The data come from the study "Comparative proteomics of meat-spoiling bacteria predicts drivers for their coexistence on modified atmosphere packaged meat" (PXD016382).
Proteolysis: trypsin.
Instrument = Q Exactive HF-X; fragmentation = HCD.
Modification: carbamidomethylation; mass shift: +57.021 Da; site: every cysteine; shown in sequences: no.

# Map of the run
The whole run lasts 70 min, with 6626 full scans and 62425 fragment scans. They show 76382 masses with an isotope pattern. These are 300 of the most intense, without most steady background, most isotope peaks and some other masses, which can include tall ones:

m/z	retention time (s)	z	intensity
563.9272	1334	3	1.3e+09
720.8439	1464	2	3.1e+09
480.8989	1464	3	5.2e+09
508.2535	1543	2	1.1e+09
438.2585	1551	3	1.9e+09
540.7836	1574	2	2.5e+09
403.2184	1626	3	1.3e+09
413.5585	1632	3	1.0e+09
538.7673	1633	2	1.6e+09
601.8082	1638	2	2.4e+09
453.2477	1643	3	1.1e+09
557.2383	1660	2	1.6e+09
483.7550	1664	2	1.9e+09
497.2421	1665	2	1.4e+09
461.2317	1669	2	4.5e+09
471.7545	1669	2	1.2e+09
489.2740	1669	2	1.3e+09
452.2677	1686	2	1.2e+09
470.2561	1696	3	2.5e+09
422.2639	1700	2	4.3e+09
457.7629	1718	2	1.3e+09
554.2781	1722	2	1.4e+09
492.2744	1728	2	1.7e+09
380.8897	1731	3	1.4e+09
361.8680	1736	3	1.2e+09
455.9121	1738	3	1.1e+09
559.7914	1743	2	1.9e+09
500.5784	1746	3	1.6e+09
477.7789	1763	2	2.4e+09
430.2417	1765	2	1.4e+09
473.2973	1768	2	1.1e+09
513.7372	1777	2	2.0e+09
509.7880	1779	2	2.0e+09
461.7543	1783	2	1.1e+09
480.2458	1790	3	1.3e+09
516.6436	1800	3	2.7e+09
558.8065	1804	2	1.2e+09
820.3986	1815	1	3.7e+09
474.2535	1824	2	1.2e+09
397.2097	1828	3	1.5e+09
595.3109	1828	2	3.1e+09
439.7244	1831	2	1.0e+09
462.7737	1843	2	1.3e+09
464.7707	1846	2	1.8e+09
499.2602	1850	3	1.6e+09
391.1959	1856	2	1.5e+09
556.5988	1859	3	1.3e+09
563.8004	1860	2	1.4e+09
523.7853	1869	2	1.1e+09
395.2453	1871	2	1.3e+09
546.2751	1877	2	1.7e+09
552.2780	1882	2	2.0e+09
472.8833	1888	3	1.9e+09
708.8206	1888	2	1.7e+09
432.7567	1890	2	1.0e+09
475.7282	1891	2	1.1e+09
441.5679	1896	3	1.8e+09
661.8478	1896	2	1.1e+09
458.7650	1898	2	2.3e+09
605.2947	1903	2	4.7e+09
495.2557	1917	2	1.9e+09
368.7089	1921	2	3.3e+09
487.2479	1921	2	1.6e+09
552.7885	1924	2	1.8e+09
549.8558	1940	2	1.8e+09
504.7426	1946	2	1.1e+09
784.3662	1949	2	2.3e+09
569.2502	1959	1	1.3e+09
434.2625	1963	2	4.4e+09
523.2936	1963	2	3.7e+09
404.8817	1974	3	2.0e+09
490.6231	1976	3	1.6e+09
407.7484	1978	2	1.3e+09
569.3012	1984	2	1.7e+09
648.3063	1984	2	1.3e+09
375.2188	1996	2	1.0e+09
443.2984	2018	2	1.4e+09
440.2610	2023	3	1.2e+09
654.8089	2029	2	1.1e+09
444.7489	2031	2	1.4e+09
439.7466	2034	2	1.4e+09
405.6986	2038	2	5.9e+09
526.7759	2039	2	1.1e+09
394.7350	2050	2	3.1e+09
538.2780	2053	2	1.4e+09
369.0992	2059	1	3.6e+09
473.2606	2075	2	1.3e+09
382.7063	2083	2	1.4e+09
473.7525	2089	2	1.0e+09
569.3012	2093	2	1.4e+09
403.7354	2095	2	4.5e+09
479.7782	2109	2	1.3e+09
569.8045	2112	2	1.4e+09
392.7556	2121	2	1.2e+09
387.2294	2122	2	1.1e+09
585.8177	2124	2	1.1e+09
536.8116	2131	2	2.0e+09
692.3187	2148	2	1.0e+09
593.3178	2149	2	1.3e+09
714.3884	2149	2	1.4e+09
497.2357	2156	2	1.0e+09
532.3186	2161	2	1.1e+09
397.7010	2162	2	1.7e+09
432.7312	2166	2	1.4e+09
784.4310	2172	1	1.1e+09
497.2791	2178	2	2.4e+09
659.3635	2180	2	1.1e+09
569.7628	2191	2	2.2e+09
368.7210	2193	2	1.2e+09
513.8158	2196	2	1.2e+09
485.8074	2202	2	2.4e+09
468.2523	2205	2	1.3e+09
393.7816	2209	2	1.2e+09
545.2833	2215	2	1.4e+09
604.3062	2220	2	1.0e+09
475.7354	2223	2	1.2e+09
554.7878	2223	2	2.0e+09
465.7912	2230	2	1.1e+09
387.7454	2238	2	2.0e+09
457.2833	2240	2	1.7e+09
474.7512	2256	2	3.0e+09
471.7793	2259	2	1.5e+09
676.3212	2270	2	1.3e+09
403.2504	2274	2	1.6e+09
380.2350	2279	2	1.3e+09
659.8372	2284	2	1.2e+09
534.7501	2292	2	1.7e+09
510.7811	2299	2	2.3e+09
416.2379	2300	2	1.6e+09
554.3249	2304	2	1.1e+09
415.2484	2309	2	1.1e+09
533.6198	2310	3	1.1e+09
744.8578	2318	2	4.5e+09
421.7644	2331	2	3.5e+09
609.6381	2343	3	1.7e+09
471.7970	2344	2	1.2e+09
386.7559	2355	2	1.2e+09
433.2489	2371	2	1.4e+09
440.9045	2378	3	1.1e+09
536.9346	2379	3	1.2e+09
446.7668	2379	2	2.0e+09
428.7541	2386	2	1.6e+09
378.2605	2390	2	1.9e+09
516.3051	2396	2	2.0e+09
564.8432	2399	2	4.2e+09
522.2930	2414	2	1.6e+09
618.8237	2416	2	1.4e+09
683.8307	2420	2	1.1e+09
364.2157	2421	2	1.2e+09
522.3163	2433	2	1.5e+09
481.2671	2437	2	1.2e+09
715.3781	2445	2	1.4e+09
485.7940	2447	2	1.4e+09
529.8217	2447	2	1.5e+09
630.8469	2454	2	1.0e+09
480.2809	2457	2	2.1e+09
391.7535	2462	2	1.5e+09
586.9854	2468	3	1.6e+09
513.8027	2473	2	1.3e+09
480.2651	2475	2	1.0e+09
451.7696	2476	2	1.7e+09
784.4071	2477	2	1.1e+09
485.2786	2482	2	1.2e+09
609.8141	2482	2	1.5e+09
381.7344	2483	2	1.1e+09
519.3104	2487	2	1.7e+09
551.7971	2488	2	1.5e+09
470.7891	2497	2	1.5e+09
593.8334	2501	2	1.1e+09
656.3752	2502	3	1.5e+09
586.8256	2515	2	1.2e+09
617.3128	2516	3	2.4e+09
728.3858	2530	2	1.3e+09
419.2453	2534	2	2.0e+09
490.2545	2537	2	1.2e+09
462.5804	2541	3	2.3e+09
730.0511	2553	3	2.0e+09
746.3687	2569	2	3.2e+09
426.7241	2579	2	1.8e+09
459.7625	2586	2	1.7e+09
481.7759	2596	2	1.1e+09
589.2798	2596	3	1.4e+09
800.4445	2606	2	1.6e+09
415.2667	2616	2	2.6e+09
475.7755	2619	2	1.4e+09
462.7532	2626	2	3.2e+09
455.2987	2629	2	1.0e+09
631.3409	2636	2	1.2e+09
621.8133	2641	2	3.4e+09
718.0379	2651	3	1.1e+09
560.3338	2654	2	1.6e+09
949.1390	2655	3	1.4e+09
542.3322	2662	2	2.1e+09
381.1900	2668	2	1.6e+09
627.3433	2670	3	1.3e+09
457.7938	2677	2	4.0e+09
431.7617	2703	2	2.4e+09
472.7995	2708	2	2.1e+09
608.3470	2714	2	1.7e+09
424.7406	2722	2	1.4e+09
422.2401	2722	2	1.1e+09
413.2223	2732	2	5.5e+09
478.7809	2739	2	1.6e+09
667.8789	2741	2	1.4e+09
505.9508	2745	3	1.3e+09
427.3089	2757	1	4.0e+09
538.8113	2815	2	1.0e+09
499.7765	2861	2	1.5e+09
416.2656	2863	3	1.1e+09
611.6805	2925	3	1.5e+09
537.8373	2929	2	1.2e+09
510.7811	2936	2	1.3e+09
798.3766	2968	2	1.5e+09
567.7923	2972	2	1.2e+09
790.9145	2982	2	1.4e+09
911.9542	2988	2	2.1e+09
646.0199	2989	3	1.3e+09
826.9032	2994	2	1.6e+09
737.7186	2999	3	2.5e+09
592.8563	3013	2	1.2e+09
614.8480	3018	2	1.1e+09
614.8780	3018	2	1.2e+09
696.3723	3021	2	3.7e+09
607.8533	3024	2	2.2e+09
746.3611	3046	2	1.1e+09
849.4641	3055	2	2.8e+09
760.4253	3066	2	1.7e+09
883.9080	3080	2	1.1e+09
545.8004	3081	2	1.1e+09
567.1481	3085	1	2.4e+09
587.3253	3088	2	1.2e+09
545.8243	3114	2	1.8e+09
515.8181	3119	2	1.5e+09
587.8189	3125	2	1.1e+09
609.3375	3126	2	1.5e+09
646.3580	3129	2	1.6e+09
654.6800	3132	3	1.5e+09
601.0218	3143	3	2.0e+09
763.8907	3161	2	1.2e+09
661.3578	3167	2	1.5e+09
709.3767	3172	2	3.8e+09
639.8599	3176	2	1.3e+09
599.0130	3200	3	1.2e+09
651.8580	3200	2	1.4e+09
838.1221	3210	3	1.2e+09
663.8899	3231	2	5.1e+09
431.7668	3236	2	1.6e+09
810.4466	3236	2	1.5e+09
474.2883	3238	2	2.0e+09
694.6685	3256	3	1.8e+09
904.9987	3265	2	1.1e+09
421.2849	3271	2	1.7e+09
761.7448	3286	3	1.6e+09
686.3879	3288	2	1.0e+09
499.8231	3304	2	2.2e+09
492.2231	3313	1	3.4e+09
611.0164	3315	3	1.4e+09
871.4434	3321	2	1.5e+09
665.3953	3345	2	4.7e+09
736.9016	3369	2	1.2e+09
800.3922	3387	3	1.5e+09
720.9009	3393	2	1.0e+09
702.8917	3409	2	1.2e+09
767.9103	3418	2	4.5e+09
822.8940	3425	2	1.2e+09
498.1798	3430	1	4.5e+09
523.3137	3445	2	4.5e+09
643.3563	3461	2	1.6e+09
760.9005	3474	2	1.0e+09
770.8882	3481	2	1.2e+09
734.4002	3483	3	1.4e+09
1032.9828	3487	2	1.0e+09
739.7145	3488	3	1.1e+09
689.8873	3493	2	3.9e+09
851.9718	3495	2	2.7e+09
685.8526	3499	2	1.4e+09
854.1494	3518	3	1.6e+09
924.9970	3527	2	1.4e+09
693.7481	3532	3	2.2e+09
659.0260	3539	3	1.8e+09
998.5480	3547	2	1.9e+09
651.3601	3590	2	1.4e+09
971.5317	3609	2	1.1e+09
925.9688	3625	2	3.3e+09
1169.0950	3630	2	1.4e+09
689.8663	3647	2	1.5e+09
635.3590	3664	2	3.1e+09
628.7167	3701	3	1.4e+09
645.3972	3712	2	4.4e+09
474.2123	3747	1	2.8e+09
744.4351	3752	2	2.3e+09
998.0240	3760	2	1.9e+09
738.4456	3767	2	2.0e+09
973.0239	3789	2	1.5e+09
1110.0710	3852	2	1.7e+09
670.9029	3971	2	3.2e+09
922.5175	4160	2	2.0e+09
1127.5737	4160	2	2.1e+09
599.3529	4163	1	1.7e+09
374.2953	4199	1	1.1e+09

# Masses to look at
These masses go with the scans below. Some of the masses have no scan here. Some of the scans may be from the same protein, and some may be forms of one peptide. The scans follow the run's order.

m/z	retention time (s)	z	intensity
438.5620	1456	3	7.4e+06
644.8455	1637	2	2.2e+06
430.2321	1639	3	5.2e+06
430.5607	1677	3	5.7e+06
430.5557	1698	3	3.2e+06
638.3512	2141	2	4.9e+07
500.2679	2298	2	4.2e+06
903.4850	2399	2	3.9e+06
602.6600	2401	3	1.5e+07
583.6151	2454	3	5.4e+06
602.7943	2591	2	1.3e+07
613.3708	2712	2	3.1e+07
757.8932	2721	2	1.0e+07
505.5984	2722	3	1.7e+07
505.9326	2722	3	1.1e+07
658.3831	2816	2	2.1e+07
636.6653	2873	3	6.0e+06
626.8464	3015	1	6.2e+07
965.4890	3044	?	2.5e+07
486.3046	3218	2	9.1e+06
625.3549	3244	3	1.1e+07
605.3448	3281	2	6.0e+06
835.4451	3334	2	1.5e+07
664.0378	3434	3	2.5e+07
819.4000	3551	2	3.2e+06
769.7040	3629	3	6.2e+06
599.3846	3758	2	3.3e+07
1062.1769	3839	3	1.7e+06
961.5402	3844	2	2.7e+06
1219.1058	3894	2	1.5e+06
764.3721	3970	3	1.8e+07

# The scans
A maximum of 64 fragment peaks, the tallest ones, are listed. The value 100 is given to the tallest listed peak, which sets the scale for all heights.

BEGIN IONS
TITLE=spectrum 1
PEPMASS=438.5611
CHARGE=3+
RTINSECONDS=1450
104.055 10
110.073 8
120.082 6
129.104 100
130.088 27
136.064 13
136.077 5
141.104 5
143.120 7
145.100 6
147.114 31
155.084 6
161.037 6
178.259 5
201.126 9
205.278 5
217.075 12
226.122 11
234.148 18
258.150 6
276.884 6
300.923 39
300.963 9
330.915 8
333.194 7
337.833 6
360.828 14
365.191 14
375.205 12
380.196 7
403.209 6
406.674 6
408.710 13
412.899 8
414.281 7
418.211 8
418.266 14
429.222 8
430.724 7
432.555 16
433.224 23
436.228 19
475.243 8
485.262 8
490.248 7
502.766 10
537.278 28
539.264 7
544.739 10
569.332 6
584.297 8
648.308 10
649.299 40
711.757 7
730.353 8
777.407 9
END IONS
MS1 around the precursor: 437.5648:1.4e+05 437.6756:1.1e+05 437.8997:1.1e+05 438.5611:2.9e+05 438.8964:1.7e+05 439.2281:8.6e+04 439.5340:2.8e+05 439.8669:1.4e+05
Fragment matches: immonium M = 104.06, immonium F = 120.08, y(1)-H2O = 129.10, y(1)-NH3 = 130.09, y(1) = 147.11, y(2) = 234.15, y(6)^2+ = 333.19, y(3) = 365.19, b(6)-H2O^2+ = 380.20, y(4)-H2O = 418.21, b(7)-H2O^2+ = 430.72, parent-H2O^3+ = 432.56, b(3) = 433.22, y(4) = 436.23, b(8)^2+ = 475.24, y(5) = 537.28, b(5) = 649.30, b(6) = 777.41
Candidate: RFETDKTAMSK, firm, 99%
From: Aldo/keto reductase (RAK27_17300, A0AAW9K0N8)

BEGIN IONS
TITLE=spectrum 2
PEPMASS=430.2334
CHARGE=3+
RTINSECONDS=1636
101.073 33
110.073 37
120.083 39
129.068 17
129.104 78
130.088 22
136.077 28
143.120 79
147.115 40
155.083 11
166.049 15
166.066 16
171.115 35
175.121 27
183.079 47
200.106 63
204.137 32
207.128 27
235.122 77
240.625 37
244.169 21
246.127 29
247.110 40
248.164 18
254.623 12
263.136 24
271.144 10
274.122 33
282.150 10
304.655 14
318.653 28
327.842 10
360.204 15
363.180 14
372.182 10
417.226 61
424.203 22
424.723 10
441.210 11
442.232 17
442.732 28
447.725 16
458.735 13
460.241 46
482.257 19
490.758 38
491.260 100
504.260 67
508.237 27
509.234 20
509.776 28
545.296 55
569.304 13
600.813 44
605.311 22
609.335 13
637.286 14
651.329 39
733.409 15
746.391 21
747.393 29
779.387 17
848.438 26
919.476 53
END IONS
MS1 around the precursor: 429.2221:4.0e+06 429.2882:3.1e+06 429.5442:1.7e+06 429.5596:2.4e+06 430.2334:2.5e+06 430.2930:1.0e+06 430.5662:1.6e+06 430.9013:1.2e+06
Fragment matches: immonium Q = 101.07, y(1)-H2O = 129.10, y(1)-NH3 = 130.09, y(1) = 147.12, b(2)-NH3 = 183.08, b(2) = 200.11, y(2) = 248.16, b(3) = 271.14, y(7)^2+ = 424.72, y(8)^2+ = 460.24, y(9)^2+ = 509.78, y(10)^2+ = 545.30, y(11)-NH3^2+ = 600.81, y(5) = 605.31, y(6) = 733.41, y(7) = 848.44, y(8) = 919.48
Candidate: AQAVADKNGWTK, firm, 99%
From: Aldo/keto reductase (RAK27_17300, A0AAW9K0N8)

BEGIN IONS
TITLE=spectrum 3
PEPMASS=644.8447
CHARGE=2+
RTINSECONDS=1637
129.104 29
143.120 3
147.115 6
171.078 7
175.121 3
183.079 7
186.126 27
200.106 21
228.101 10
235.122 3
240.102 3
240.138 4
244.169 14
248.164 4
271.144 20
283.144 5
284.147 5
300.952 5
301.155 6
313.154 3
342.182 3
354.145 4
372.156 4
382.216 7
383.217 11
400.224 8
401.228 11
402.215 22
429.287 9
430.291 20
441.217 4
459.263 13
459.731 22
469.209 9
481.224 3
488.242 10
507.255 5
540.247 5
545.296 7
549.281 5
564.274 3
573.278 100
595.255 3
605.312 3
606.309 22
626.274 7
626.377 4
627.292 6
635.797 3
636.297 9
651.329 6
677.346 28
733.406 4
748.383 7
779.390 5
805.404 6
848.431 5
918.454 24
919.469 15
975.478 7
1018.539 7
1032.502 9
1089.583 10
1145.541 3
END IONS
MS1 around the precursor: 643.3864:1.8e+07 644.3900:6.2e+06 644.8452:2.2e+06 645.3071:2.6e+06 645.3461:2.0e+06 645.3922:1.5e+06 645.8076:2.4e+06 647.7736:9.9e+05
Same neutral mass as scan 2, in a different charge state and at about the same time. Recurring here: scan 2's b(3), y(1), y(2), y(5), y(6), y(7), y(8) and y(10)^2+.
Fragment matches: y(1)-H2O = 129.10, y(1) = 147.12, b(2)-NH3 = 183.08, b(2) = 200.11, y(2) = 248.16, b(3) = 271.14, y(10)^2+ = 545.30, y(5) = 605.31, y(6) = 733.41, y(7) = 848.43, y(8) = 919.47, y(9) = 1018.54, y(10) = 1089.58
Candidate: AQAVADKNGWTK, firm, 99%
From: Aldo/keto reductase (RAK27_17300, A0AAW9K0N8)

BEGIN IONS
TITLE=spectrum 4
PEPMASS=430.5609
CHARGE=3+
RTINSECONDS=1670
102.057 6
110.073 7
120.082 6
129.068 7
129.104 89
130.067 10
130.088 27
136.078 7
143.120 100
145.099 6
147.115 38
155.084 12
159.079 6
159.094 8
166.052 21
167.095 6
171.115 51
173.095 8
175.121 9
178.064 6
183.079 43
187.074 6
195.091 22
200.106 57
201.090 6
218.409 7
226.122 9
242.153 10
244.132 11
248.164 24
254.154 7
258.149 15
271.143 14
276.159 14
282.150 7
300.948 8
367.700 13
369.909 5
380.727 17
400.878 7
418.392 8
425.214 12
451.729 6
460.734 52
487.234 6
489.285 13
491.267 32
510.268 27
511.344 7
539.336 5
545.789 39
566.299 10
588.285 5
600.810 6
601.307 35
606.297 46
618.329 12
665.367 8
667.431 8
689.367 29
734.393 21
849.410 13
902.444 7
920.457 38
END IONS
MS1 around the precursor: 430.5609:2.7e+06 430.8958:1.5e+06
Relative to scan 2, this peptide measures about 0.98 Da heavier. Shared peaks include scan 2's b(2), b(3), y(1) and y(2). Shifted by that mass, divided by the ion's charge: scan 2's y(5) to 606.30, y(6) to 734.39, y(7)^2+ to 425.21, y(8) to 920.46, y(8)^2+ to 460.73.
Fragment matches: y(1)-H2O = 129.10, y(1)-NH3 = 130.09, int AV-CO = 143.12, y(1) = 147.12, int AD-CO = 159.08, immonium W = 159.09, int AV = 171.12, b(2)-NH3 = 183.08, int AD = 187.07, b(2) = 200.11, int AVA = 242.15, int DK = 244.13, y(2) = 248.16, b(3) = 271.14, y(6)^2+ = 367.70, y(7)^2+ = 425.21, y(8)-H2O^2+ = 451.73, y(8)^2+ = 460.73, int KN[Deamidated]GW = 487.23, y(4) = 491.27, y(9)^2+ = 510.27, y(10)^2+ = 545.79, y(5)-H2O = 588.29, y(11)-H2O^2+ = 600.81, y(11)-NH3^2+ = 601.31, y(5) = 606.30, y(6) = 734.39, y(8)-H2O = 902.44, y(8) = 920.46
Candidate: AQAVADKN[Deamidated]GWTK, firm, 99%
From: Aldo/keto reductase (RAK27_17300, A0AAW9K0N8)

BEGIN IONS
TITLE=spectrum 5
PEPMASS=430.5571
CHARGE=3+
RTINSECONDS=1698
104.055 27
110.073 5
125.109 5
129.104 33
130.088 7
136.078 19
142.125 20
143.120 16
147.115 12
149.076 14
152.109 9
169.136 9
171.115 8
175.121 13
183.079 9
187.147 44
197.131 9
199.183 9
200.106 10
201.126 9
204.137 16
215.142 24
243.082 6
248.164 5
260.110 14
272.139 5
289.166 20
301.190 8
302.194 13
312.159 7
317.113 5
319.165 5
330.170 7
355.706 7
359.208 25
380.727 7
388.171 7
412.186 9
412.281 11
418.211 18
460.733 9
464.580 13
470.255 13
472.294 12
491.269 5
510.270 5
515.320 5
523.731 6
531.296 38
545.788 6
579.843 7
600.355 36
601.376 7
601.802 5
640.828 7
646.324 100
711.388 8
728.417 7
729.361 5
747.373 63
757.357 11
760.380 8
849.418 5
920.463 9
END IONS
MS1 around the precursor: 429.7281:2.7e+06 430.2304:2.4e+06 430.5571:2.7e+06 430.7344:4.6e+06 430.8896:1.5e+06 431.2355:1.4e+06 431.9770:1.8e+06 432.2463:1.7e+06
The same precursor as scan 4 and at about the same time. Recurring here: that scan's b(2), y(1), y(2), y(4), y(8), y(8)^2+, y(9)^2+ and y(10)^2+.
Fragment matches: y(1)-H2O = 129.10, y(1)-NH3 = 130.09, y(1) = 147.12, b(2)-NH3 = 183.08, b(2) = 200.11, y(2) = 248.16, y(8)^2+ = 460.73, y(4) = 491.27, y(9)^2+ = 510.27, y(10)^2+ = 545.79, y(7) = 849.42, y(8) = 920.46
Candidate: AQAVADKN[Deamidated]GWTK, good, 85%
From: Aldo/keto reductase (RAK27_17300, A0AAW9K0N8)

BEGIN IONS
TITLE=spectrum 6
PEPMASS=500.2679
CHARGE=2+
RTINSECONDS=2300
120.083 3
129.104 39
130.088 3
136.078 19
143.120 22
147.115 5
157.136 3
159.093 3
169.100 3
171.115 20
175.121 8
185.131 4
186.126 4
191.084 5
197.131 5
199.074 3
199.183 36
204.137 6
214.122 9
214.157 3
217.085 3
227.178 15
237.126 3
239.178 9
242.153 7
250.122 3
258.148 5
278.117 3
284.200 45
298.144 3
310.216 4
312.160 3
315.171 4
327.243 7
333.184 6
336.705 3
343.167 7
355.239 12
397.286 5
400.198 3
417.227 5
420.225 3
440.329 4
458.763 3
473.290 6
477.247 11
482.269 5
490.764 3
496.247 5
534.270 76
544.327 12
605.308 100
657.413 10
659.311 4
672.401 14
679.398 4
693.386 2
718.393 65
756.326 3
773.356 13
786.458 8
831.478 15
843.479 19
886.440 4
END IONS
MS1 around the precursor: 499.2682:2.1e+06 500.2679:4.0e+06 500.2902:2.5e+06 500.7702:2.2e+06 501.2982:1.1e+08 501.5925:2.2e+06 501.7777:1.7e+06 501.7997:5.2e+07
Fragment matches: y(1)-H2O = 129.10, y(1)-NH3 = 130.09, immonium Y = 136.08, y(1) = 147.12, y(2)-H2O = 186.13, a(2) = 199.18, y(2) = 204.14, b(2) = 227.18, y(3)-H2O = 315.17, y(3) = 333.18, y(4) = 496.25, y(5) = 659.31, y(6)-NH3 = 756.33, y(6) = 773.36, y(7) = 886.44
Candidate: LLNYYEGK, firm, 99%
From: ABC transporter substrate-binding protein/permease (RAK27_05970, A0AAW9K7D5)

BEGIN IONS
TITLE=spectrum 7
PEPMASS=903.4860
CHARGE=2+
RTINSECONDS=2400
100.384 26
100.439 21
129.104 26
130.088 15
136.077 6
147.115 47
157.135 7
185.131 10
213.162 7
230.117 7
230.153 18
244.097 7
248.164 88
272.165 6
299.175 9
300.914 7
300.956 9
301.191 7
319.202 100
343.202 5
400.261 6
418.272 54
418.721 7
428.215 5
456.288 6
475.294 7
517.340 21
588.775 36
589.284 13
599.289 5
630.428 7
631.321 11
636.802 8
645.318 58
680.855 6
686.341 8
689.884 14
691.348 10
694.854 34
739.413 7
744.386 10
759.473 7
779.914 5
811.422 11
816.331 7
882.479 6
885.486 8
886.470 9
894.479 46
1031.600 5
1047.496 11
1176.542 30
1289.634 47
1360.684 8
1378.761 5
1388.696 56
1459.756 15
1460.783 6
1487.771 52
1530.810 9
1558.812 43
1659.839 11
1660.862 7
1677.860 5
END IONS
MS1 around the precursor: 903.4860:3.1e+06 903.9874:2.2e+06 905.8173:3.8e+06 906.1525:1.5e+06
Fragment matches: y(1)-H2O = 129.10, y(1)-NH3 = 130.09, immonium Y = 136.08, y(1) = 147.12, a(2) = 157.14, b(2) = 185.13, int IV = 213.16, y(2)-H2O = 230.15, int NE = 244.10, y(2) = 248.16, int VAT = 272.17, b(3) = 299.18, y(3)-H2O = 301.19, y(3) = 319.20, y(4)-H2O = 400.26, y(4) = 418.27, b(4) = 428.22, y(5) = 517.34, b(10)^2+ = 588.78, y(6) = 630.43, b(11)-NH3^2+ = 636.80, b(11)^2+ = 645.32, b(12)-NH3^2+ = 686.34, y(12)^2+ = 689.88, b(12)^2+ = 694.85, b(13)^2+ = 744.39, y(7) = 759.47, b(14)^2+ = 779.91, y(14)^2+ = 811.42, parent-H2O^2+ = 894.48, b(9) = 1047.50, b(10) = 1176.54, b(11) = 1289.63, y(12) = 1378.76, b(12) = 1388.70, b(13) = 1487.77, a(14) = 1530.81, b(14) = 1558.81, b(15) = 1659.84
Candidate: ALNEYANRDEIVVATK, firm, 99%
From: Aldo/keto reductase (RAK27_17300, A0AAW9K0N8)

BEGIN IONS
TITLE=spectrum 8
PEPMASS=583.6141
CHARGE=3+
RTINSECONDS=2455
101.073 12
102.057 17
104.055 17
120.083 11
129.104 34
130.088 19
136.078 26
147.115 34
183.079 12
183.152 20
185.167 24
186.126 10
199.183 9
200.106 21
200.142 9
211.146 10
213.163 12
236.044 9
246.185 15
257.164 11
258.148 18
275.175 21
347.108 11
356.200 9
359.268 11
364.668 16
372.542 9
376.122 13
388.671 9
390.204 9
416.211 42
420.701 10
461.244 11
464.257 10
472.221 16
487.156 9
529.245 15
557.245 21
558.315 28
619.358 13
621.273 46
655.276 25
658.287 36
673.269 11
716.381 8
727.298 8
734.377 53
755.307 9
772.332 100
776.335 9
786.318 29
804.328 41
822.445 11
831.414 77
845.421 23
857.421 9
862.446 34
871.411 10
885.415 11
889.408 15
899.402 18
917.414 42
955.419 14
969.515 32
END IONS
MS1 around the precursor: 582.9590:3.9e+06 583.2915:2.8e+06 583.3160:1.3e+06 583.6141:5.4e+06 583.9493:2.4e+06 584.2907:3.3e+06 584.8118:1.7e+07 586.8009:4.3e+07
Fragment matches: immonium Q = 101.07, a(1) = 102.06, immonium M = 104.06, y(1)-H2O = 129.10, y(1)-NH3 = 130.09, y(1) = 147.12, y(2)-H2O = 257.16, y(2)-NH3 = 258.15, y(2) = 275.18, int CAD = 347.11, y(3) = 390.20, y(7)^2+ = 416.21, y(4) = 461.24, int PLCAD = 557.25, y(5) = 621.27, b(5)-H2O = 655.28, a(6) = 776.34, b(6)-H2O = 786.32, b(6) = 804.33, y(7) = 831.41, b(7)-H2O = 899.40, b(7) = 917.41
Candidate: EEEREMLPLCADQK at M+1, firm, 99%
From: Aldo/keto reductase (RAK27_17300, A0AAW9K0N8)

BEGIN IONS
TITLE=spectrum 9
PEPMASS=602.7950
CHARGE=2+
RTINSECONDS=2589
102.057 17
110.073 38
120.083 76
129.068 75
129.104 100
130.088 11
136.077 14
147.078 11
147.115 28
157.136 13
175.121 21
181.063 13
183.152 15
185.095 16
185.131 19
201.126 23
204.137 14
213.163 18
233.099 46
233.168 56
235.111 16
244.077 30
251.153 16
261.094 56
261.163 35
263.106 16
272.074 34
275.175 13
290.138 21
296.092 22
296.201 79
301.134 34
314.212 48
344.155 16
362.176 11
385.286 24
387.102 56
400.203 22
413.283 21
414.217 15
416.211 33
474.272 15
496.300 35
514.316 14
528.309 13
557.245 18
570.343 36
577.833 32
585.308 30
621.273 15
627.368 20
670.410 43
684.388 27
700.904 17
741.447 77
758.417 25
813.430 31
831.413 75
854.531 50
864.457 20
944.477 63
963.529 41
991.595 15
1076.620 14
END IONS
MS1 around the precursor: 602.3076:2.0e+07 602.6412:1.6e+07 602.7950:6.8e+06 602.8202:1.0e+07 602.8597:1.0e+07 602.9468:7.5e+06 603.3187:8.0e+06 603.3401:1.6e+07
Fragment matches: a(1) = 102.06, y(1)-H2O = 129.10, y(1)-NH3 = 130.09, y(1) = 147.12, a(2) = 233.10, b(2) = 261.09, y(2) = 275.18, y(7)^2+ = 416.21, y(5) = 621.27, y(7) = 831.41
Candidate: EMLPLCADQK, firm, 99%
From: Aldo/keto reductase (RAK27_17300, A0AAW9K0N8)
Further peaks fit a co-eluting peptide: FLMENPQVAR (2+, m/z 602.82): y(1) = 175.12, b(2) = 261.16, y(5) = 570.34, y(6) = 684.39, y(7) = 813.43, y(8) = 944.48

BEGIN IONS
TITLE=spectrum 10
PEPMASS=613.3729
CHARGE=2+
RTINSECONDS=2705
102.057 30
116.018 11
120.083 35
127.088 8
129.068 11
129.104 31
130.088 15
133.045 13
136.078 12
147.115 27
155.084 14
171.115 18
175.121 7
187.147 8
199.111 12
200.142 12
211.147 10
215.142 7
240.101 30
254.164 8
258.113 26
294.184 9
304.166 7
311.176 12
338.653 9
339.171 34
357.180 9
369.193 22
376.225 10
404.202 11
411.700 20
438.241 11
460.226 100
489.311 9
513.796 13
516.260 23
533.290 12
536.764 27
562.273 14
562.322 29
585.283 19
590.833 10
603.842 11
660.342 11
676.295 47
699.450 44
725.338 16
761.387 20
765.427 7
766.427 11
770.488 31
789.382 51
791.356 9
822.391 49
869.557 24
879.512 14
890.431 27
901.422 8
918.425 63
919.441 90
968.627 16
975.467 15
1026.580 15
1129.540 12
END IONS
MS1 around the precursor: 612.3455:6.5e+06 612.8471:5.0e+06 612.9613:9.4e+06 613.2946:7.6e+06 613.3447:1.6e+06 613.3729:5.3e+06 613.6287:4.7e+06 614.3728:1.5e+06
Fragment matches: a(1) = 102.06, y(1)-H2O = 129.10, y(1)-NH3 = 130.09, y(1) = 147.12, b(2)-H2O = 240.10, b(2) = 258.11, b(3)-H2O = 339.17, b(3) = 357.18, y(4) = 376.23, b(4)-H2O = 438.24, y(5) = 489.31, y(7) = 699.45, y(8) = 770.49, y(9) = 869.56, y(10) = 968.63
Candidate: EQVVAPIIGATK, firm, 99%
From: Aldo/keto reductase (RAK27_17300, A0AAW9K0N8)

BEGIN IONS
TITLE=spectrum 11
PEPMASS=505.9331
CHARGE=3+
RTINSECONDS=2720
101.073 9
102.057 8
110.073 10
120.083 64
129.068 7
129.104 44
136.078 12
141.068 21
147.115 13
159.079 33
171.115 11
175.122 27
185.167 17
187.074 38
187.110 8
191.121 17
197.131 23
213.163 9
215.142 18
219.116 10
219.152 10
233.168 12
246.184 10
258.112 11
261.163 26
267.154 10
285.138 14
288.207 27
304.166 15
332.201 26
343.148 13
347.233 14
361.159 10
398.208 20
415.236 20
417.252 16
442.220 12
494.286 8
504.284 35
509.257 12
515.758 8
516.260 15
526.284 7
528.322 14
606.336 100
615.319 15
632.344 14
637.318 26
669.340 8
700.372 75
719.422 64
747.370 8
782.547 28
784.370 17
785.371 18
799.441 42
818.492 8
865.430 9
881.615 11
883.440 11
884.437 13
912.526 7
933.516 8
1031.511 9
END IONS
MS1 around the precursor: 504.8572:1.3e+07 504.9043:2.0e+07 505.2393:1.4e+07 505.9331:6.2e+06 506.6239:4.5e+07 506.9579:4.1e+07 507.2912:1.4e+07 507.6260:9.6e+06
Fragment matches: immonium Q = 101.07, a(1) = 102.06, immonium H = 110.07, immonium F = 120.08, y(1) = 175.12, a(2) = 215.14, y(2) = 304.17, y(3) = 417.25, b(7)^2+ = 442.22, y(4) = 504.28, b(4)-H2O = 509.26, int IFHQ = 526.28, y(5)-NH3 = 615.32, y(5) = 632.34, b(5)-H2O = 637.32, y(6) = 747.37, b(7)-H2O = 865.43, b(7) = 883.44, b(7) isotope = 884.44
Candidate: EIFHQLDQSLER at M+1, firm, 99%
From: Aldo/keto reductase (RAK27_17300, A0AAW9K0N8)

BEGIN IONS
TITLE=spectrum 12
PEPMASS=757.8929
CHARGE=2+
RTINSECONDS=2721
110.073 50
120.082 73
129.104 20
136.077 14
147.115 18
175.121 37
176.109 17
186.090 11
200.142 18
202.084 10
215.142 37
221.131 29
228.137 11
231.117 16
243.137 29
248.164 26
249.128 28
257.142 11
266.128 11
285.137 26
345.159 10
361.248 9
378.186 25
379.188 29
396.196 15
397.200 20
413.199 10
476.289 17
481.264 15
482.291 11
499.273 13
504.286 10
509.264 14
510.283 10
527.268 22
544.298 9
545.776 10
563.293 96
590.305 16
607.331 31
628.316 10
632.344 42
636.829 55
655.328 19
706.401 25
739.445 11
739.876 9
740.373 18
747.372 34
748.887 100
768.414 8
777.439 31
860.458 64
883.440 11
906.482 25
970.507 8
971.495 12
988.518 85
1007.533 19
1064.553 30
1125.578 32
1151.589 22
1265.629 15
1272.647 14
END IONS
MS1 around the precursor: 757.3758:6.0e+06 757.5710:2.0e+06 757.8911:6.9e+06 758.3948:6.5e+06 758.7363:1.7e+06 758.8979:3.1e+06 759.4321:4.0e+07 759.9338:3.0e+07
Fragment matches: immonium H = 110.07, immonium F = 120.08, y(1) = 175.12, a(2) = 215.14, b(2) = 243.14, int FH-CO = 257.14, int HQ = 266.13, int FH = 285.14, int FHQ = 413.20, a(4) = 499.27, y(4) = 504.29, b(4) = 527.27, y(9)^2+ = 563.29, y(10)-NH3^2+ = 628.32, y(5) = 632.34, y(10)^2+ = 636.83, b(5) = 655.33, y(6) = 747.37, parent-H2O^2+ = 748.89, b(6) = 768.41, y(7) = 860.46, b(7) = 883.44, y(8)-H2O = 970.51, y(8)-NH3 = 971.50, y(8) = 988.52, y(9) = 1125.58, y(10) = 1272.65
Candidate: EIFHQLDQSLER, firm, 99%
From: Aldo/keto reductase (RAK27_17300, A0AAW9K0N8)
Further peaks fit a co-eluting peptide: FTNSGTEAVMSTIR (2+, m/z 757.38): b(2) = 249.13, y(4) = 476.29, y(5) = 607.33, y(6) = 706.40, y(7) = 777.44, y(8) = 906.48, y(9) = 1007.53, y(10) = 1064.55, y(11) = 1151.59, y(12) = 1265.63

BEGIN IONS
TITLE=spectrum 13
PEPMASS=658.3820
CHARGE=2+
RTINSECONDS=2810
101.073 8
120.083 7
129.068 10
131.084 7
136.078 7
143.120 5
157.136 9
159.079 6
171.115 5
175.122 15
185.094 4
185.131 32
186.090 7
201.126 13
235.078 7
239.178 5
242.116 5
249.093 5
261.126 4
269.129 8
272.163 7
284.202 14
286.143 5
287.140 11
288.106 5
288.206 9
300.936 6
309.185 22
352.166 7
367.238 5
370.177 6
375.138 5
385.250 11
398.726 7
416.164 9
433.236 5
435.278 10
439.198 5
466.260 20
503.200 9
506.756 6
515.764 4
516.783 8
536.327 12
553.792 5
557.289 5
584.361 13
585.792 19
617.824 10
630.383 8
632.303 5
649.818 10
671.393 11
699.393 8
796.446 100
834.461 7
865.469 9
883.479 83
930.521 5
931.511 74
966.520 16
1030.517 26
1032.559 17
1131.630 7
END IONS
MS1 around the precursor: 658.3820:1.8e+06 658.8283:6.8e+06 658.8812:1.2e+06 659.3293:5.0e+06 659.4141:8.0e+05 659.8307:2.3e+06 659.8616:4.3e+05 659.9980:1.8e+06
Fragment matches: immonium Y = 136.08, a(2) = 157.14, y(1) = 175.12, b(2) = 185.13, int AVT = 272.16, b(3) = 284.20, b(4)-H2O = 367.24, b(4) = 385.25, y(9)^2+ = 466.26, y(10)^2+ = 516.78, y(6) = 584.36, y(7) = 671.39, y(8) = 834.46, y(9) = 931.51, y(10) = 1032.56, y(11) = 1131.63
Candidate: IAVTPYSPLAAGR, firm, 99%
From: Aldo/keto reductase (RAK27_17300, A0AAW9K0N8)
Further peaks fit a co-eluting peptide: GAGTM[Oxidation]SPYTFLR (2+, m/z 658.83): b(2) = 129.07, b(3) = 186.09, b(4) = 287.14, y(2) = 288.21, y(3) = 435.28, y(4) = 536.33, y(5) = 699.39, y(6) = 796.45, y(7) = 883.48, y(8) = 1030.52

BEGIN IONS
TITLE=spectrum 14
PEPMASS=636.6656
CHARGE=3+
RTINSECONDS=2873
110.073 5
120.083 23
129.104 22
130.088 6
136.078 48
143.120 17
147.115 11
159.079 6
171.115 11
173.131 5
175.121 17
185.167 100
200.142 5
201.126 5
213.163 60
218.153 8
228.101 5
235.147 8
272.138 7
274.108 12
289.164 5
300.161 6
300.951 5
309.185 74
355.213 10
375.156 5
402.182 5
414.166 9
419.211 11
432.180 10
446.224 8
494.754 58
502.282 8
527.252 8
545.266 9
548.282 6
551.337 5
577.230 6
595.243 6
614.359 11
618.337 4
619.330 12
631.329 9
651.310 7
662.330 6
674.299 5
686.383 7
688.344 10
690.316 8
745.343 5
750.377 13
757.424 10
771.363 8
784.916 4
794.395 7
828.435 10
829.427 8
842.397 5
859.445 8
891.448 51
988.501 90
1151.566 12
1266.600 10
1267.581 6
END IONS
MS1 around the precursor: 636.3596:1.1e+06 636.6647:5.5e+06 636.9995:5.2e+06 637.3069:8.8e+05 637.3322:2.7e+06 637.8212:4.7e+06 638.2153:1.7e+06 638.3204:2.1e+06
Fragment matches: immonium H = 110.07, immonium F = 120.08, y(1)-H2O = 129.10, y(1)-NH3 = 130.09, immonium Y = 136.08, int IG-CO = 143.12, y(1) = 147.12, int GT = 159.08, int IG = 171.12, a(2) = 185.17, y(2)-H2O = 200.14, y(2)-NH3 = 201.13, b(2) = 213.16, y(2) = 218.15, int SAD = 274.11, y(3) = 355.21, int TSAD = 375.16, y(7)^2+ = 446.22, y(8)^2+ = 494.75, y(4) = 502.28, y(5) = 631.33, int PYEFH = 674.30, int PYEFHA = 745.34, b(8) = 757.42, y(6) = 794.40, y(7) = 891.45, y(8) = 988.50, y(9) = 1151.57, y(10) = 1266.60
Candidate: LVIGTSADYPPYEFHAK, firm, 99%
From: ABC transporter substrate-binding protein/permease (RAK27_05970, A0AAW9K7D5)

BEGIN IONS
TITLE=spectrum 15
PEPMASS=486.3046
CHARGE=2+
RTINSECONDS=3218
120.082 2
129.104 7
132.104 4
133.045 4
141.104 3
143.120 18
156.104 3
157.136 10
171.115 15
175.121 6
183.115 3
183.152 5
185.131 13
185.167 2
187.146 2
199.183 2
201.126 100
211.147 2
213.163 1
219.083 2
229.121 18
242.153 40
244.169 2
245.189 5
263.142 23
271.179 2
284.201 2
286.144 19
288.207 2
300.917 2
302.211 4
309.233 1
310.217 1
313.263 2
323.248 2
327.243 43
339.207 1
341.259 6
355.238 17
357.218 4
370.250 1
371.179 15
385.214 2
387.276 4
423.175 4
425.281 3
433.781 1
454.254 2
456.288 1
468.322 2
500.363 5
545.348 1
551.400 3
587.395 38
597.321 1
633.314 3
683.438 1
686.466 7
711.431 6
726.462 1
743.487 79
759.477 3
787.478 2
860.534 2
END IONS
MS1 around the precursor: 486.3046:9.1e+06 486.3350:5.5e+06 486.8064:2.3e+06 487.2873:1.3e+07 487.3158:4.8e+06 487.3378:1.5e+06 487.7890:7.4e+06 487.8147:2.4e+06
Fragment matches: int IG-CO = 143.12, int IG = 171.12, y(1) = 175.12, int LV-CO = 185.17, a(2) = 201.13, int LV = 213.16, b(2) = 229.12, y(2)-NH3 = 271.18, b(3) = 286.14, y(2) = 288.21, a(4) = 357.22, y(3)-NH3 = 370.25, b(4) = 385.21, y(3) = 387.28, y(4) = 500.36, y(5) = 587.40, y(6) = 686.47, y(7)-NH3 = 726.46, y(7) = 743.49
Candidate: DIGVSLVIR, firm, 99%
From: ABC transporter substrate-binding protein/permease (RAK27_05970, A0AAW9K7D5)

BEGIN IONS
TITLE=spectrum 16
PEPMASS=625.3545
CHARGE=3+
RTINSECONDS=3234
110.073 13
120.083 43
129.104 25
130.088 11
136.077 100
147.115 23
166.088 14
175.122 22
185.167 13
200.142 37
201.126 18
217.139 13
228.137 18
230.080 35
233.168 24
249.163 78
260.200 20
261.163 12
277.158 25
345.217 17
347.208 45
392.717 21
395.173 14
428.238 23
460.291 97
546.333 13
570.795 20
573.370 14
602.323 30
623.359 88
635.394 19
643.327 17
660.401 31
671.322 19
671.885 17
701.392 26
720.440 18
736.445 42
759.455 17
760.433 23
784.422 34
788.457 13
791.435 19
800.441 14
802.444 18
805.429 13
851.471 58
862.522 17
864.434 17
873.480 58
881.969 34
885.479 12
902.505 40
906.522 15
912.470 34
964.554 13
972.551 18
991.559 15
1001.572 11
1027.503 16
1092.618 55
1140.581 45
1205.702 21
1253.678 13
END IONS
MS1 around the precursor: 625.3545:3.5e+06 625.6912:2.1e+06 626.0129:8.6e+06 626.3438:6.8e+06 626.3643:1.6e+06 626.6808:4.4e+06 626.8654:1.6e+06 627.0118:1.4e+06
Fragment matches: y(1)-H2O = 129.10, y(1)-NH3 = 130.09, y(1) = 147.12, y(2) = 260.20, b(8)-H2O^2+ = 392.72, b(9)-H2O^2+ = 428.24, y(5) = 573.37, b(6) = 602.32, y(6) = 660.40, b(7) = 701.39, b(8)-H2O = 784.42, y(7) = 788.46, b(8) = 802.44, b(9) = 873.48, y(8)-NH3 = 885.48, y(8) = 902.51, b(10) = 972.55, y(9) = 1001.57
Candidate: KGSESLVTAVNQSIAEIK, firm, 99%
From: ABC transporter substrate-binding protein/permease (RAK27_05970, A0AAW9K7D5)
Further peaks fit a co-eluting peptide: IYEQHLGAIDLYLTAR (3+, m/z 626.01): y(1) = 175.12, b(2) = 277.16, y(3) = 347.21, y(4) = 460.29, y(5) = 623.36, b(5) = 671.32, y(6) = 736.45, y(7) = 851.47, b(8) = 912.47, y(8) = 964.55, y(10) = 1092.62, b(10) = 1140.58, y(11) = 1205.70

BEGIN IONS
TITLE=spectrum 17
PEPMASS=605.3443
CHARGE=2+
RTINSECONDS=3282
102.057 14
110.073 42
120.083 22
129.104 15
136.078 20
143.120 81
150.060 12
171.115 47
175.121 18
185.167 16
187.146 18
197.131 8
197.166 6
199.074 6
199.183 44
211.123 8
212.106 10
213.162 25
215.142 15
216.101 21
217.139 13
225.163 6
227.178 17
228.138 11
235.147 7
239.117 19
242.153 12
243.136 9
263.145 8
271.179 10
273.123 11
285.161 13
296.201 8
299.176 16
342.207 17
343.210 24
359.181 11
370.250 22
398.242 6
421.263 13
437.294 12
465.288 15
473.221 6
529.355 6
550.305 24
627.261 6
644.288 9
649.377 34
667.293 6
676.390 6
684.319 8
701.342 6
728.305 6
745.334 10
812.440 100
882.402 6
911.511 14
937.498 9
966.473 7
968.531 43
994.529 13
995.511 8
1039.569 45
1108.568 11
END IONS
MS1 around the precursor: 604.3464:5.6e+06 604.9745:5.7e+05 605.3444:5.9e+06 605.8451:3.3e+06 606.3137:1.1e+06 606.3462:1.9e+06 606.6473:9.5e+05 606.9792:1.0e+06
Fragment matches: immonium E = 102.06, immonium F = 120.08, immonium Y = 136.08, a(2) = 143.12, b(2) = 171.12, y(1) = 175.12, int AGV = 228.14, int VY-CO = 235.15, b(3) = 242.15, int VY = 263.15, a(4) = 271.18, b(4) = 299.18, a(5) = 370.25, b(5) = 398.24, y(3) = 421.26, y(4) = 550.31, y(5) = 649.38, y(6) = 812.44, y(7) = 911.51, y(8) = 968.53, y(9) = 1039.57
Candidate: GIAGVYVEFVR, firm, 99%
From: ABC transporter substrate-binding protein/permease (RAK27_05970, A0AAW9K7D5)

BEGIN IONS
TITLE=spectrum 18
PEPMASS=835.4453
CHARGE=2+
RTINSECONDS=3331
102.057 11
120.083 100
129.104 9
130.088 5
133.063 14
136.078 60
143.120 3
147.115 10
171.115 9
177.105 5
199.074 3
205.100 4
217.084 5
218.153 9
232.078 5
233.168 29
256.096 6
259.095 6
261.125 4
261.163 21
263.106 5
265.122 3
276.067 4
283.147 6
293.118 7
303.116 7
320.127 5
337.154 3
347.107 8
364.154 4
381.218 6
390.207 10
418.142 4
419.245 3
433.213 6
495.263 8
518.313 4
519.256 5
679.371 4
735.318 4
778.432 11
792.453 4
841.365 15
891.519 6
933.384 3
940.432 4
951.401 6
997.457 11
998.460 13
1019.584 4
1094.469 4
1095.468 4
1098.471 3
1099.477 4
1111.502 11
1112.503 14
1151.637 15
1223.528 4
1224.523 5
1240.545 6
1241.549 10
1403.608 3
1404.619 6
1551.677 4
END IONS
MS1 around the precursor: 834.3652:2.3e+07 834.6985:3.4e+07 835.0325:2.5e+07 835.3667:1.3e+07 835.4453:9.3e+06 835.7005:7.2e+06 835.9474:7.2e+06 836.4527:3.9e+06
Fragment matches: immonium E = 102.06, immonium F = 120.08, y(1) = 133.06, immonium Y = 136.08, a(2) = 233.17, int EE = 259.10, y(3) = 261.13, b(2) = 261.16, b(3) = 390.21, int LPHA = 419.25, int PHAIV = 518.31, b(4) = 519.26, y(8) = 778.43, y(9) = 891.52, y(11) = 1151.64
Candidate: FLEEPYLPHAIVGAN, good, 90%
From: Aldo/keto reductase (RAK27_17300, A0AAW9K0N8)

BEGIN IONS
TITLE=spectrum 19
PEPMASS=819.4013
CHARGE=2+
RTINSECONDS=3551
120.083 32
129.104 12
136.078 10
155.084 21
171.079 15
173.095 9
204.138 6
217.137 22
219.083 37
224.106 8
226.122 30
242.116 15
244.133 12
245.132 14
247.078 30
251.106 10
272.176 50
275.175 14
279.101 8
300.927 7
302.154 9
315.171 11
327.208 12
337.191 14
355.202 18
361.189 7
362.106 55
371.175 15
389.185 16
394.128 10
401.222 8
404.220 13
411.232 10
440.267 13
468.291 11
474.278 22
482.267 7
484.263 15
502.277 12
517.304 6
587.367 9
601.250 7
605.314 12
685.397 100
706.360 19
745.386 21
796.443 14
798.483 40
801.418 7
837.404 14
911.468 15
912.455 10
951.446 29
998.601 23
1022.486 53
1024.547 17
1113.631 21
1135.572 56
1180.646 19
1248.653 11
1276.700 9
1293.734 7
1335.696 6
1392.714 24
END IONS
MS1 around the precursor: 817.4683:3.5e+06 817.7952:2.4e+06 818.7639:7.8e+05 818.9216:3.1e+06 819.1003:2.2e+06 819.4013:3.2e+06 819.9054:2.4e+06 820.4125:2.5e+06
Fragment matches: y(1)-H2O = 129.10, immonium Y = 136.08, y(2) = 204.14, a(2) = 219.08, b(2) = 247.08, y(3) = 275.18, b(3) = 362.11, int DYD = 394.13, y(4) = 404.22, int PALE = 411.23, int PALEA = 482.27, y(5) = 517.30, y(7) = 685.40, y(8) = 798.48, y(10) = 998.60, y(11) = 1113.63, y(12) = 1276.70
Candidate: DMDYDSLLPALEAGK, firm, 99%
From: ABC transporter substrate-binding protein/permease (RAK27_05970, A0AAW9K7D5)

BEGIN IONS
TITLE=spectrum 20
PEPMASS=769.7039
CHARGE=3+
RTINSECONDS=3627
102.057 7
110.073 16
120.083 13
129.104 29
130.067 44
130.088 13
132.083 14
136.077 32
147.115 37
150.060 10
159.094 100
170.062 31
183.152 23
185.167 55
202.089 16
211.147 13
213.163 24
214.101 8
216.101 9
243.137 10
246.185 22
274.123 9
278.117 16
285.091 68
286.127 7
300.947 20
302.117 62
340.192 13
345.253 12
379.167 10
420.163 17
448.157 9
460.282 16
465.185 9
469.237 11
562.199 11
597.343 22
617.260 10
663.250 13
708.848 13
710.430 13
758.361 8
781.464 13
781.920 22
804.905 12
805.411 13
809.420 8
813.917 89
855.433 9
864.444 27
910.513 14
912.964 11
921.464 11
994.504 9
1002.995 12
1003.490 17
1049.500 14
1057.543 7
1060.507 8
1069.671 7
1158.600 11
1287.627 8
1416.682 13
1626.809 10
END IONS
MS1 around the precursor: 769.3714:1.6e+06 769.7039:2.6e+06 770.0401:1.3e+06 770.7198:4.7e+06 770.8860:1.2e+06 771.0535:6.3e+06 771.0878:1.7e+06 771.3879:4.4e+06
Fragment matches: immonium E = 102.06, immonium H = 110.07, y(1)-H2O = 129.10, y(1)-NH3 = 130.09, immonium Y = 136.08, y(1) = 147.12, immonium W = 159.09, int PI-CO = 183.15, int PI = 211.15, int NT = 216.10, int IE = 243.14, y(2) = 246.19, a(2) = 274.12, int YN = 278.12, b(2) = 302.12, int PIE = 340.19, y(3) = 345.25, int YNT = 379.17, y(4) = 460.28, b(3) = 465.19, int PIEE = 469.24, b(4)-NH3 = 562.20, y(5) = 597.34, b(5)-NH3 = 663.25, y(12)^2+ = 708.85, y(6) = 710.43, y(7) = 781.46, y(14)-CH4SO^2+ = 781.92, y(14)-H2O^2+ = 804.91, y(14)-NH3^2+ = 805.41, y(14)^2+ = 813.92, y(15)-H2O^2+ = 855.43, y(15)^2+ = 864.44, y(8) = 910.51, y(16)-NH3^2+ = 912.96, y(16)^2+ = 921.46, y(17)^2+ = 1003.00, y(17)^2+ isotope = 1003.49, y(9) = 1057.54, y(18)^2+ = 1060.51, y(10) = 1158.60, y(11) = 1287.63, y(12) = 1416.68, y(14) = 1626.81
Candidate: WDYNTPIEETM[Oxidation]EALHDVVK at M+1, firm, 99%
From: Aldo/keto reductase (RAK27_17300, A0AAW9K0N8)

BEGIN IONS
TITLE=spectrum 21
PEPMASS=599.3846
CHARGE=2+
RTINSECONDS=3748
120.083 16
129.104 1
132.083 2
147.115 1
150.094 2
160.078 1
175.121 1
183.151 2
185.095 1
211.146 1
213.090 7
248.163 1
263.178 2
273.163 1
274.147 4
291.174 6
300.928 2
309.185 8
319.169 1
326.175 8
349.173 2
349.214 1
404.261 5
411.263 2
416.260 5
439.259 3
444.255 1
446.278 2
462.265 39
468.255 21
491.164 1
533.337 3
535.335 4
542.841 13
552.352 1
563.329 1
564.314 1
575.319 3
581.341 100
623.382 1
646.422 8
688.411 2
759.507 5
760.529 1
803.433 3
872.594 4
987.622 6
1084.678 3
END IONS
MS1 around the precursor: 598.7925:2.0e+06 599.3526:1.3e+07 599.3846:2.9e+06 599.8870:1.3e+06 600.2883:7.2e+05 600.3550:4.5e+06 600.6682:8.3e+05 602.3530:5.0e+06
Fragment matches: y(1)-H2O = 129.10, y(1) = 147.12, a(2) = 183.15, b(2) = 211.15, y(2) = 248.16, b(3) = 326.18, y(3) = 349.21, a(4) = 411.26, b(4) = 439.26, y(5) = 533.34, y(10)^2+ = 542.84, b(5) = 552.35, y(6) = 646.42, y(7) = 759.51, y(8) = 872.59, y(9) = 987.62, y(10) = 1084.68
Candidate: IPDLILALTTK, firm, 99%
From: ABC transporter substrate-binding protein/permease (RAK27_05970, A0AAW9K7D5)

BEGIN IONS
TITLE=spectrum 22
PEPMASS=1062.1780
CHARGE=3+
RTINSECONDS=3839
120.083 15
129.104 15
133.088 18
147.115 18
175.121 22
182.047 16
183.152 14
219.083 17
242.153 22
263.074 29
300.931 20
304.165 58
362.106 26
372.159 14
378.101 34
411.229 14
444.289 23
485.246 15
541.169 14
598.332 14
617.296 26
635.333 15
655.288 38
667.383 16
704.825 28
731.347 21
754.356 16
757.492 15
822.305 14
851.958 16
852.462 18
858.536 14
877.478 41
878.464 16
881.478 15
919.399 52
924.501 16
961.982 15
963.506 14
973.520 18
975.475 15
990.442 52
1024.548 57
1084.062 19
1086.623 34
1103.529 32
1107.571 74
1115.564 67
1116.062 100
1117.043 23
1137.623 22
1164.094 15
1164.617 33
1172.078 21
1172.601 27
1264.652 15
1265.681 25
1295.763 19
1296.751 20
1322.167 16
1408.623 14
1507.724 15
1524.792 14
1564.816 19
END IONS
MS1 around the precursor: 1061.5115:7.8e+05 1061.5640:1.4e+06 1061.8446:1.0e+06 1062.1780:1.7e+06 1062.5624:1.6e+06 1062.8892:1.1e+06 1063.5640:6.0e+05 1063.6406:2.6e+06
Fragment matches: y(1) = 175.12, int IAG = 242.15, b(2) = 263.07, y(2) = 304.17, b(3) = 378.10, int PALE = 411.23, b(4) = 541.17, y(5) = 617.30, y(6) = 731.35, y(8) = 919.40, y(9) = 990.44, y(10) = 1103.53, y(21)^2+ = 1107.57, y(22)^2+ = 1164.09
Candidate: DM[Oxidation]DYDSLLPALEAGKVDMVIAGMNPTDER at M+2, fair, 70%; alternatively DMDYDSLLPALEAGKVDM[Oxidation]VIAGMNPTDER at M+2, speculative, 20%
Same sequence; the site is what is uncertain.
From: ABC transporter substrate-binding protein/permease (RAK27_05970, A0AAW9K7D5)

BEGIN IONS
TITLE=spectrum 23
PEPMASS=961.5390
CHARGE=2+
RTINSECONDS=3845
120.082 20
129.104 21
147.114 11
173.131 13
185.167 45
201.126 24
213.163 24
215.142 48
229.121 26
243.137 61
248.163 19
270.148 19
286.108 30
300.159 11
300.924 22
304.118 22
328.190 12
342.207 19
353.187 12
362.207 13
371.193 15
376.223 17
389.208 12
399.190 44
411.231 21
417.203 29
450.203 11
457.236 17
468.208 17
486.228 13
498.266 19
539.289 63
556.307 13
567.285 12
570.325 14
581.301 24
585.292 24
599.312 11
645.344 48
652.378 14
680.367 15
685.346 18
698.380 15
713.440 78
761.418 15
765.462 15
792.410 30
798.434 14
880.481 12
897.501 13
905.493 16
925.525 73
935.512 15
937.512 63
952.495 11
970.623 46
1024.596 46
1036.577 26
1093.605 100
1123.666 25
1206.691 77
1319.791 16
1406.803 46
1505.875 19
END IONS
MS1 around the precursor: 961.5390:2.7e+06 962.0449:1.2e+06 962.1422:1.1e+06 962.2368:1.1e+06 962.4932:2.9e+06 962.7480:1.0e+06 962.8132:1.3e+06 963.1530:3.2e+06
Fragment matches: y(1)-H2O = 129.10, y(1) = 147.11, y(2) = 248.16, b(3)-H2O = 286.11, b(3) = 304.12, y(3) = 376.22, a(4) = 389.21, b(4)-H2O = 399.19, b(4) = 417.20, b(5)-H2O = 498.27, y(4) = 539.29, b(6)-H2O = 585.29, y(5) = 652.38, b(7)-H2O = 698.38, y(6) = 765.46, y(7) = 880.48, y(8) = 937.51, y(9) = 1036.58, y(10) = 1093.61, y(11) = 1206.69, y(13) = 1406.80, y(14) = 1505.88
Candidate: ESSIVSIIGVGDLIYQTK, firm, 99%
From: ABC transporter substrate-binding protein/permease (RAK27_05970, A0AAW9K7D5)
Further peaks fit a co-eluting peptide: LEVDLDLVVPDPNLTLR (2+, m/z 961.05): b(2) = 243.14, b(3) = 342.21, b(4) = 457.24, b(6) = 685.35, y(6) = 713.44, b(7) = 798.43, b(8) = 897.50, y(8) = 925.53, y(9) = 1024.60, y(10) = 1123.67

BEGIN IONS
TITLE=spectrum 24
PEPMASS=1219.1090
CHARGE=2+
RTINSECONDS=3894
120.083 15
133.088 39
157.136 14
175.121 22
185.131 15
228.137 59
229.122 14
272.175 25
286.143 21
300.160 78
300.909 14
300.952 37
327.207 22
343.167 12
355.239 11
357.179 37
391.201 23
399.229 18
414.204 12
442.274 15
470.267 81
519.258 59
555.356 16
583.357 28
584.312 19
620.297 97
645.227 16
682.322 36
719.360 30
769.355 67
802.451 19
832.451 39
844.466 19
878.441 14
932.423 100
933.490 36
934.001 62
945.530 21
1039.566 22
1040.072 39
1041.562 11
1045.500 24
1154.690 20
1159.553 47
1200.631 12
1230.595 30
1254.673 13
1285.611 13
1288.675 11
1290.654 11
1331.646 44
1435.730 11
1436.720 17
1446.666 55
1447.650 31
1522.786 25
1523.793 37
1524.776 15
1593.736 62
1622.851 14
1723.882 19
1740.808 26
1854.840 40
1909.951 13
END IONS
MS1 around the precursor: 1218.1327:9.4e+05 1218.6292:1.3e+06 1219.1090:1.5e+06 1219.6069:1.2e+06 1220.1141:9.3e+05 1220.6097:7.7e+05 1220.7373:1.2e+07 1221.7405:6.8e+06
Fragment matches: immonium F = 120.08, a(2) = 157.14, y(1) = 175.12, b(2) = 185.13, int IN = 228.14, int LD = 229.12, int DLG = 286.14, b(3) = 300.16, y(3) = 391.20, int LDLG = 399.23, a(5) = 442.27, b(5) = 470.27, y(5) = 519.26, a(6) = 555.36, b(6) = 583.36, y(6) = 682.32, y(7) = 769.36, b(8) = 844.47, y(8) = 932.42, y(9) = 1045.50, y(10) = 1159.55, y(11) = 1230.60, y(12) = 1331.65, y(13) = 1446.67, y(14) = 1593.74, y(15) = 1740.81, y(16) = 1854.84
Candidate: ALDLGINFFDTANIYSYGASER, firm, 99%
From: Aldo/keto reductase (RAK27_17300, A0AAW9K0N8)

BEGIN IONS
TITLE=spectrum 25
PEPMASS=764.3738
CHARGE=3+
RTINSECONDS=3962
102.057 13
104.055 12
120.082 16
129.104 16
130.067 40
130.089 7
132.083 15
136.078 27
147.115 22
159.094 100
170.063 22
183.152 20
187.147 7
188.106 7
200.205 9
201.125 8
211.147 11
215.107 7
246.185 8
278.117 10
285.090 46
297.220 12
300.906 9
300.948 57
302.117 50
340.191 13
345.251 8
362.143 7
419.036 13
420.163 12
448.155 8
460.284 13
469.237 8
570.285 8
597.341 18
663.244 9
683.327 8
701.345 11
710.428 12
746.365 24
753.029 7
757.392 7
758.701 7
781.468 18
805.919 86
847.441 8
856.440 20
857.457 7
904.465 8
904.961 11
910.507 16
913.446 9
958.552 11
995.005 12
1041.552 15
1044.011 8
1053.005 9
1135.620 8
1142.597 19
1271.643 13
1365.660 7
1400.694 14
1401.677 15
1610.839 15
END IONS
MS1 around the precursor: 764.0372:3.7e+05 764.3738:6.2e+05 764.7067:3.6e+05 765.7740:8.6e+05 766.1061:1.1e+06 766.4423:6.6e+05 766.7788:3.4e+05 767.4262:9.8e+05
Fragment matches: immonium E = 102.06, immonium M = 104.06, y(1)-H2O = 129.10, y(1)-NH3 = 130.09, immonium Y = 136.08, y(1) = 147.12, immonium W = 159.09, int PI-CO = 183.15, int PI = 211.15, int DV = 215.11, y(2) = 246.19, int YN = 278.12, b(2) = 302.12, int PIE = 340.19, y(3) = 345.25, int ETM = 362.14, y(4) = 460.28, int PIEE = 469.24, int PIEET = 570.29, y(5) = 597.34, b(5)-NH3 = 663.24, y(6) = 710.43, y(13)^2+ = 757.39, y(7) = 781.47, y(14)^2+ = 805.92, y(15)-H2O^2+ = 847.44, y(15)^2+ = 856.44, y(16)-H2O^2+ = 904.47, y(16)-NH3^2+ = 904.96, y(8) = 910.51, y(17)^2+ = 995.01, y(9) = 1041.55, y(18)-NH3^2+ = 1044.01, y(10) = 1142.60, y(11) = 1271.64, y(12) = 1400.69, y(14) = 1610.84
Candidate: WDYNTPIEETMEALHDVVK at M+1, firm, 98%
From: Aldo/keto reductase (RAK27_17300, A0AAW9K0N8)

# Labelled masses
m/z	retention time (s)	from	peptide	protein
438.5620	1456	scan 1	RFETDKTAMSK	Aldo/keto reductase (A0AAW9K0N8)
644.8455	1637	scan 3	AQAVADKNGWTK	Aldo/keto reductase (A0AAW9K0N8)
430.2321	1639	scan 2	AQAVADKNGWTK	Aldo/keto reductase (A0AAW9K0N8)
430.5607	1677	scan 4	AQAVADKN[Deamidated]GWTK	Aldo/keto reductase (A0AAW9K0N8)
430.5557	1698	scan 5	AQAVADKN[Deamidated]GWTK	Aldo/keto reductase (A0AAW9K0N8)
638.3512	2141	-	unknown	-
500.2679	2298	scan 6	LLNYYEGK	ABC transporter substrate-binding protein/permease (A0AAW9K7D5)
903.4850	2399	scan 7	ALNEYANRDEIVVATK	Aldo/keto reductase (A0AAW9K0N8)
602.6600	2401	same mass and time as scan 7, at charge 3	ALNEYANRDEIVVATK	Aldo/keto reductase (A0AAW9K0N8)
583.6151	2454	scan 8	EEEREMLPLCADQK at M+1	Aldo/keto reductase (A0AAW9K0N8)
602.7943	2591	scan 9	EMLPLCADQK	Aldo/keto reductase (A0AAW9K0N8)
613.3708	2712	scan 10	EQVVAPIIGATK	Aldo/keto reductase (A0AAW9K0N8)
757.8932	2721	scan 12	EIFHQLDQSLER	Aldo/keto reductase (A0AAW9K0N8)
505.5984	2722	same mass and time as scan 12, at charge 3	EIFHQLDQSLER	Aldo/keto reductase (A0AAW9K0N8)
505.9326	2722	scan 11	EIFHQLDQSLER at M+1	Aldo/keto reductase (A0AAW9K0N8)
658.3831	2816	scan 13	IAVTPYSPLAAGR	Aldo/keto reductase (A0AAW9K0N8)
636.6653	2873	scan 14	LVIGTSADYPPYEFHAK	ABC transporter substrate-binding protein/permease (A0AAW9K7D5)
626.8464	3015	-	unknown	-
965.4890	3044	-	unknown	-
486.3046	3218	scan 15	DIGVSLVIR	ABC transporter substrate-binding protein/permease (A0AAW9K7D5)
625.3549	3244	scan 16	KGSESLVTAVNQSIAEIK	ABC transporter substrate-binding protein/permease (A0AAW9K7D5)
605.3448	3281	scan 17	GIAGVYVEFVR	ABC transporter substrate-binding protein/permease (A0AAW9K7D5)
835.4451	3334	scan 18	FLEEPYLPHAIVGAN	Aldo/keto reductase (A0AAW9K0N8)
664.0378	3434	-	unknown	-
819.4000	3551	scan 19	DMDYDSLLPALEAGK	ABC transporter substrate-binding protein/permease (A0AAW9K7D5)
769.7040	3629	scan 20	WDYNTPIEETM[Oxidation]EALHDVVK at M+1	Aldo/keto reductase (A0AAW9K0N8)
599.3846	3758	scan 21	IPDLILALTTK	ABC transporter substrate-binding protein/permease (A0AAW9K7D5)
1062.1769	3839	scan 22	DM[Oxidation]DYDSLLPALEAGKVDMVIAGMNPTDER at M+2 (site uncertain)	ABC transporter substrate-binding protein/permease (A0AAW9K7D5)
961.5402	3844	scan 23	ESSIVSIIGVGDLIYQTK	ABC transporter substrate-binding protein/permease (A0AAW9K7D5)
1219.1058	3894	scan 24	ALDLGINFFDTANIYSYGASER	Aldo/keto reductase (A0AAW9K0N8)
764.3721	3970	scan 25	WDYNTPIEETMEALHDVVK at M+1	Aldo/keto reductase (A0AAW9K0N8)

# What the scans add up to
- Scans 1, 2, 3, 4, 5, 7, 8, 9, 10, 11, 12, 13, 18, 20, 24 and 25: 11 peptides of Aldo/keto reductase (RAK27_17300, A0AAW9K0N8). These scans cover residues 47-68, 73-88, 106-117, 131-149, 169-180, 194-220, 231-241, 279-290 and 312-326 of its 326 residues.
- Scans 6, 14, 15, 16, 17, 19, 21, 22 and 23: 9 peptides of ABC transporter substrate-binding protein/permease (RAK27_05970, A0AAW9K7D5). These scans cover residues 42-58, 79-116, 181-191, 235-252, 328-338, 433-450 and 480-487 of its 491 residues.